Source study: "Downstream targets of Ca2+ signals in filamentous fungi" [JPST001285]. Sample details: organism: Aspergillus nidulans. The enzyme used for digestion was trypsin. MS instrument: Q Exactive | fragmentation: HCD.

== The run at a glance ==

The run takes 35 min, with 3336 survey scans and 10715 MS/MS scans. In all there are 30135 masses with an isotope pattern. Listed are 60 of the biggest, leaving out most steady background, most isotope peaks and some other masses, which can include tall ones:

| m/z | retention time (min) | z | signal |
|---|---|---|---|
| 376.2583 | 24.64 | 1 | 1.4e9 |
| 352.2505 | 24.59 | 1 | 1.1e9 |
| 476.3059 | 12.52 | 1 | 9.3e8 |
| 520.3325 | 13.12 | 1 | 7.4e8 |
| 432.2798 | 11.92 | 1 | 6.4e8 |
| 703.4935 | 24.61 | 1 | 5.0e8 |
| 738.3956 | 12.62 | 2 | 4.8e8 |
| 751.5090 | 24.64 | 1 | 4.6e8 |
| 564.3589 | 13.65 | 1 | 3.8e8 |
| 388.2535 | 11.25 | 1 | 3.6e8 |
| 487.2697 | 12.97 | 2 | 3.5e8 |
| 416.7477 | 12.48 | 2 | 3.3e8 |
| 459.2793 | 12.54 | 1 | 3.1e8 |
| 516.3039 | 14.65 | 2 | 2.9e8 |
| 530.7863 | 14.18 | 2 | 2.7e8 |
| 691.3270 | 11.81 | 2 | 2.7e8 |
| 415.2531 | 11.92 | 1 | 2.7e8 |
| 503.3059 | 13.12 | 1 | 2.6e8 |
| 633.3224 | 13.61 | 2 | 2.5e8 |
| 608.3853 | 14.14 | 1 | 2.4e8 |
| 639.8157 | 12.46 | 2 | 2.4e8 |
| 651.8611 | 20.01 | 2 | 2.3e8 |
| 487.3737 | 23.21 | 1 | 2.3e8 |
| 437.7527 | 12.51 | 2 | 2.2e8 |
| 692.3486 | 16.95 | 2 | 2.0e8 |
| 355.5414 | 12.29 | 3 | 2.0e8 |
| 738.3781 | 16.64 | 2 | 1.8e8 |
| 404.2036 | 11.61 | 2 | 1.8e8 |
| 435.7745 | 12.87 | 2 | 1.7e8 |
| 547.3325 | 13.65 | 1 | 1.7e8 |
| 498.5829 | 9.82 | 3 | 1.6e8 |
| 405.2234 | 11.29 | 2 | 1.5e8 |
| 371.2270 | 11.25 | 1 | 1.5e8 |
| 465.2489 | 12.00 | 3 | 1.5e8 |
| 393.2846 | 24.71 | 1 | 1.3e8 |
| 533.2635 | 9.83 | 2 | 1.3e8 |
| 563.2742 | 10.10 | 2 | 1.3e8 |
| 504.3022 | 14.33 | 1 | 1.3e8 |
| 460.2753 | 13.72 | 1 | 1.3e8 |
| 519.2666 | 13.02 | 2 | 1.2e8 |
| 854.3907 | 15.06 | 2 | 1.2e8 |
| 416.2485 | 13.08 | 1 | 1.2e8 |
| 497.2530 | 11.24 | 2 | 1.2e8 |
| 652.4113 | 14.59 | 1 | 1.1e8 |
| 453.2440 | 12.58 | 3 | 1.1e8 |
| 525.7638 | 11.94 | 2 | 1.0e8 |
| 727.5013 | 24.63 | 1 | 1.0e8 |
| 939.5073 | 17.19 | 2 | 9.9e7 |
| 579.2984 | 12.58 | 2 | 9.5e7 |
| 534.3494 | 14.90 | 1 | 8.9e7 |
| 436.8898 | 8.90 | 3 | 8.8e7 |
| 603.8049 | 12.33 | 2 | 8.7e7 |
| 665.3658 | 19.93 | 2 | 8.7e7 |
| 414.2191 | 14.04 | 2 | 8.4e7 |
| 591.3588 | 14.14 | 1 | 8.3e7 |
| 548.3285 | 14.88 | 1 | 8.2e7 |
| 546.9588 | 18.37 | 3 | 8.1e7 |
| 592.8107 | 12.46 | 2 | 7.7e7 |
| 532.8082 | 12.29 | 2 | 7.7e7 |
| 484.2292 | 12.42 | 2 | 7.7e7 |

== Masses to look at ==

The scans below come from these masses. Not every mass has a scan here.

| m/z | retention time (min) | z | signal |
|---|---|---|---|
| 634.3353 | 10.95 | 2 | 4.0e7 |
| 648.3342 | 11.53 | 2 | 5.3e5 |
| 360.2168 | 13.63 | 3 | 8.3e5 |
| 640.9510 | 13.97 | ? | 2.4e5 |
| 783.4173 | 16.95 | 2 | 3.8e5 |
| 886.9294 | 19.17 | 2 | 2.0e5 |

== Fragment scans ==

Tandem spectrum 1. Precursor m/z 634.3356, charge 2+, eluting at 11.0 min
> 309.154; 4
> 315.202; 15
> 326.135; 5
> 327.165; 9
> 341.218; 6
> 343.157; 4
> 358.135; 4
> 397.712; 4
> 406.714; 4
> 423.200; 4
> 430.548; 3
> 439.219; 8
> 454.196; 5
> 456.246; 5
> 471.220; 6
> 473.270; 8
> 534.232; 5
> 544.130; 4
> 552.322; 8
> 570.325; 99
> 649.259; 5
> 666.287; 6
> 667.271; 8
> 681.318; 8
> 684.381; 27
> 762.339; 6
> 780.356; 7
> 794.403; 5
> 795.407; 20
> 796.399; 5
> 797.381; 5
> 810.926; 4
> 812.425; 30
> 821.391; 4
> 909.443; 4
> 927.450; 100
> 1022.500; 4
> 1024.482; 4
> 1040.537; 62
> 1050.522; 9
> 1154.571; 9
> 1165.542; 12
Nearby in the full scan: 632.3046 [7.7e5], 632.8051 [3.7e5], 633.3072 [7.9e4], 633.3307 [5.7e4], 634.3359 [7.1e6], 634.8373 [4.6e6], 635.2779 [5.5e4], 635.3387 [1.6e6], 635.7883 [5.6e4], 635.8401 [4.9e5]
Peak assignments:
  315.202 y3+
  327.165 internal-PGTA
  341.218 b3+
  358.135 internal-DQN
  397.712 y8-H2O++
  406.714 y8++
  439.219 b4-NH3+
  456.246 b4+
  471.220 internal-NIDQ
  473.270 y5+
  570.325 y6+
  681.318 b6-NH3+
  795.407 b7+
  812.425 y8+
  909.443 y9-H2O+
  927.450 y9+
  1040.537 y10+
  1154.571 y11+
Leading candidate: LNIDQNPGTAPK
Confidence: 99%

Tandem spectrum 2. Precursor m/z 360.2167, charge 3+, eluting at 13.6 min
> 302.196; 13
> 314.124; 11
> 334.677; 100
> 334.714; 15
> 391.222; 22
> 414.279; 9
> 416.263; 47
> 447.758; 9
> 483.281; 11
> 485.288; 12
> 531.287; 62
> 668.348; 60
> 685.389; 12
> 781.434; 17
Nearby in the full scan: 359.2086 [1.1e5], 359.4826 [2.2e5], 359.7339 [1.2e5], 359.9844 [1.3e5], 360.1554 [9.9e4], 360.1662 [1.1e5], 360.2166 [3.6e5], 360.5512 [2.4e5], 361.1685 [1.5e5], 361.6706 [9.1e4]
Peak assignments:
  334.677 y6++
  391.222 y7++
  416.263 y4+
  447.758 y8++
  483.281 y9++
  531.287 y5+
  668.348 y6+
  781.434 y7+
Leading candidate: IALIHDGLAR
Confidence: 99%

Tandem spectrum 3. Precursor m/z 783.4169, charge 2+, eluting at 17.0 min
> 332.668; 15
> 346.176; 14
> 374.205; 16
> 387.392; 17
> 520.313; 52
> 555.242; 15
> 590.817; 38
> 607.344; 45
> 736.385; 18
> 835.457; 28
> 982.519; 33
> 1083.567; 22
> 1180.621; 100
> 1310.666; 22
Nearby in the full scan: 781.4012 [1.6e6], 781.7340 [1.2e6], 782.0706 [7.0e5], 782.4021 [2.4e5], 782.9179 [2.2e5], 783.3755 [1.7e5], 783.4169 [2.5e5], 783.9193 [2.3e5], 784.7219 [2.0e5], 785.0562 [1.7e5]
Peak assignments:
  346.176 internal-PTF
  374.205 internal-PLY
  520.313 y4+
  590.817 y10++
  607.344 y5+
  736.385 y6+
  835.457 y7+
  982.519 y8+
  1083.567 y9+
  1180.621 y10+
Leading candidate: GVVEPTFVESPLYK with an M+1 precursor
Confidence: 99%

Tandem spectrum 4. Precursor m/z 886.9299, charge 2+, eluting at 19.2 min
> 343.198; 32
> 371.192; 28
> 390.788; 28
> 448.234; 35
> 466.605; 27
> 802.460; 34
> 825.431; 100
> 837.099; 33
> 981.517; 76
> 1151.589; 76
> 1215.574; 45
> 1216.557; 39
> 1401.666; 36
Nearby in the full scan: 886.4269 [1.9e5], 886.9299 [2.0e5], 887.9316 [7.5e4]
Peak assignments:
  343.198 a4+
  371.192 b4+
  448.234 y3+
  825.431 y6+
  981.517 y8+
  1151.589 y10-CH4SO+
  1215.574 y10+
  1401.666 y11+
Leading candidate: AADIWSM[Oxidation]GVTLYC[Carbamidomethyl]LR with an M+1 precursor
Confidence: 90%

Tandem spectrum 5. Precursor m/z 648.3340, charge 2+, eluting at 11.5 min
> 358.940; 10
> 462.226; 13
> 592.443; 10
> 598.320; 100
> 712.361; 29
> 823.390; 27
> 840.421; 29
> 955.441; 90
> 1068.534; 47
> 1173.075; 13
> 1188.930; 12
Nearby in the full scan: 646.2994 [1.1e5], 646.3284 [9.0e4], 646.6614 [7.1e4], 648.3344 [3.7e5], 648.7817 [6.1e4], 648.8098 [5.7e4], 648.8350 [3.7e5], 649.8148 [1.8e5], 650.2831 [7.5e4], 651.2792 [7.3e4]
Peak assignments:
  598.320 y6+
  712.361 y7+
  823.390 y8-NH3+
  840.421 y8+
  955.441 y9+
  1068.534 y10+
Leading candidate: LNIDQNPGT[Formyl]APK
Confidence: 35%

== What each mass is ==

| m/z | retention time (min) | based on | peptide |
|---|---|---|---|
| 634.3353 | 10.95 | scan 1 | LNIDQNPGTAPK |
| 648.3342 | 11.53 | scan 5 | LNIDQNPGT[Formyl]APK (only a guess) |
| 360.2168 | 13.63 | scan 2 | IALIHDGLAR |
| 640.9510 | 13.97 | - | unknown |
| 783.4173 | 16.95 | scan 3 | GVVEPTFVESPLYK with an M+1 precursor |
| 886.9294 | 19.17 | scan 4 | AADIWSM[Oxidation]GVTLYC[Carbamidomethyl]LR with an M+1 precursor |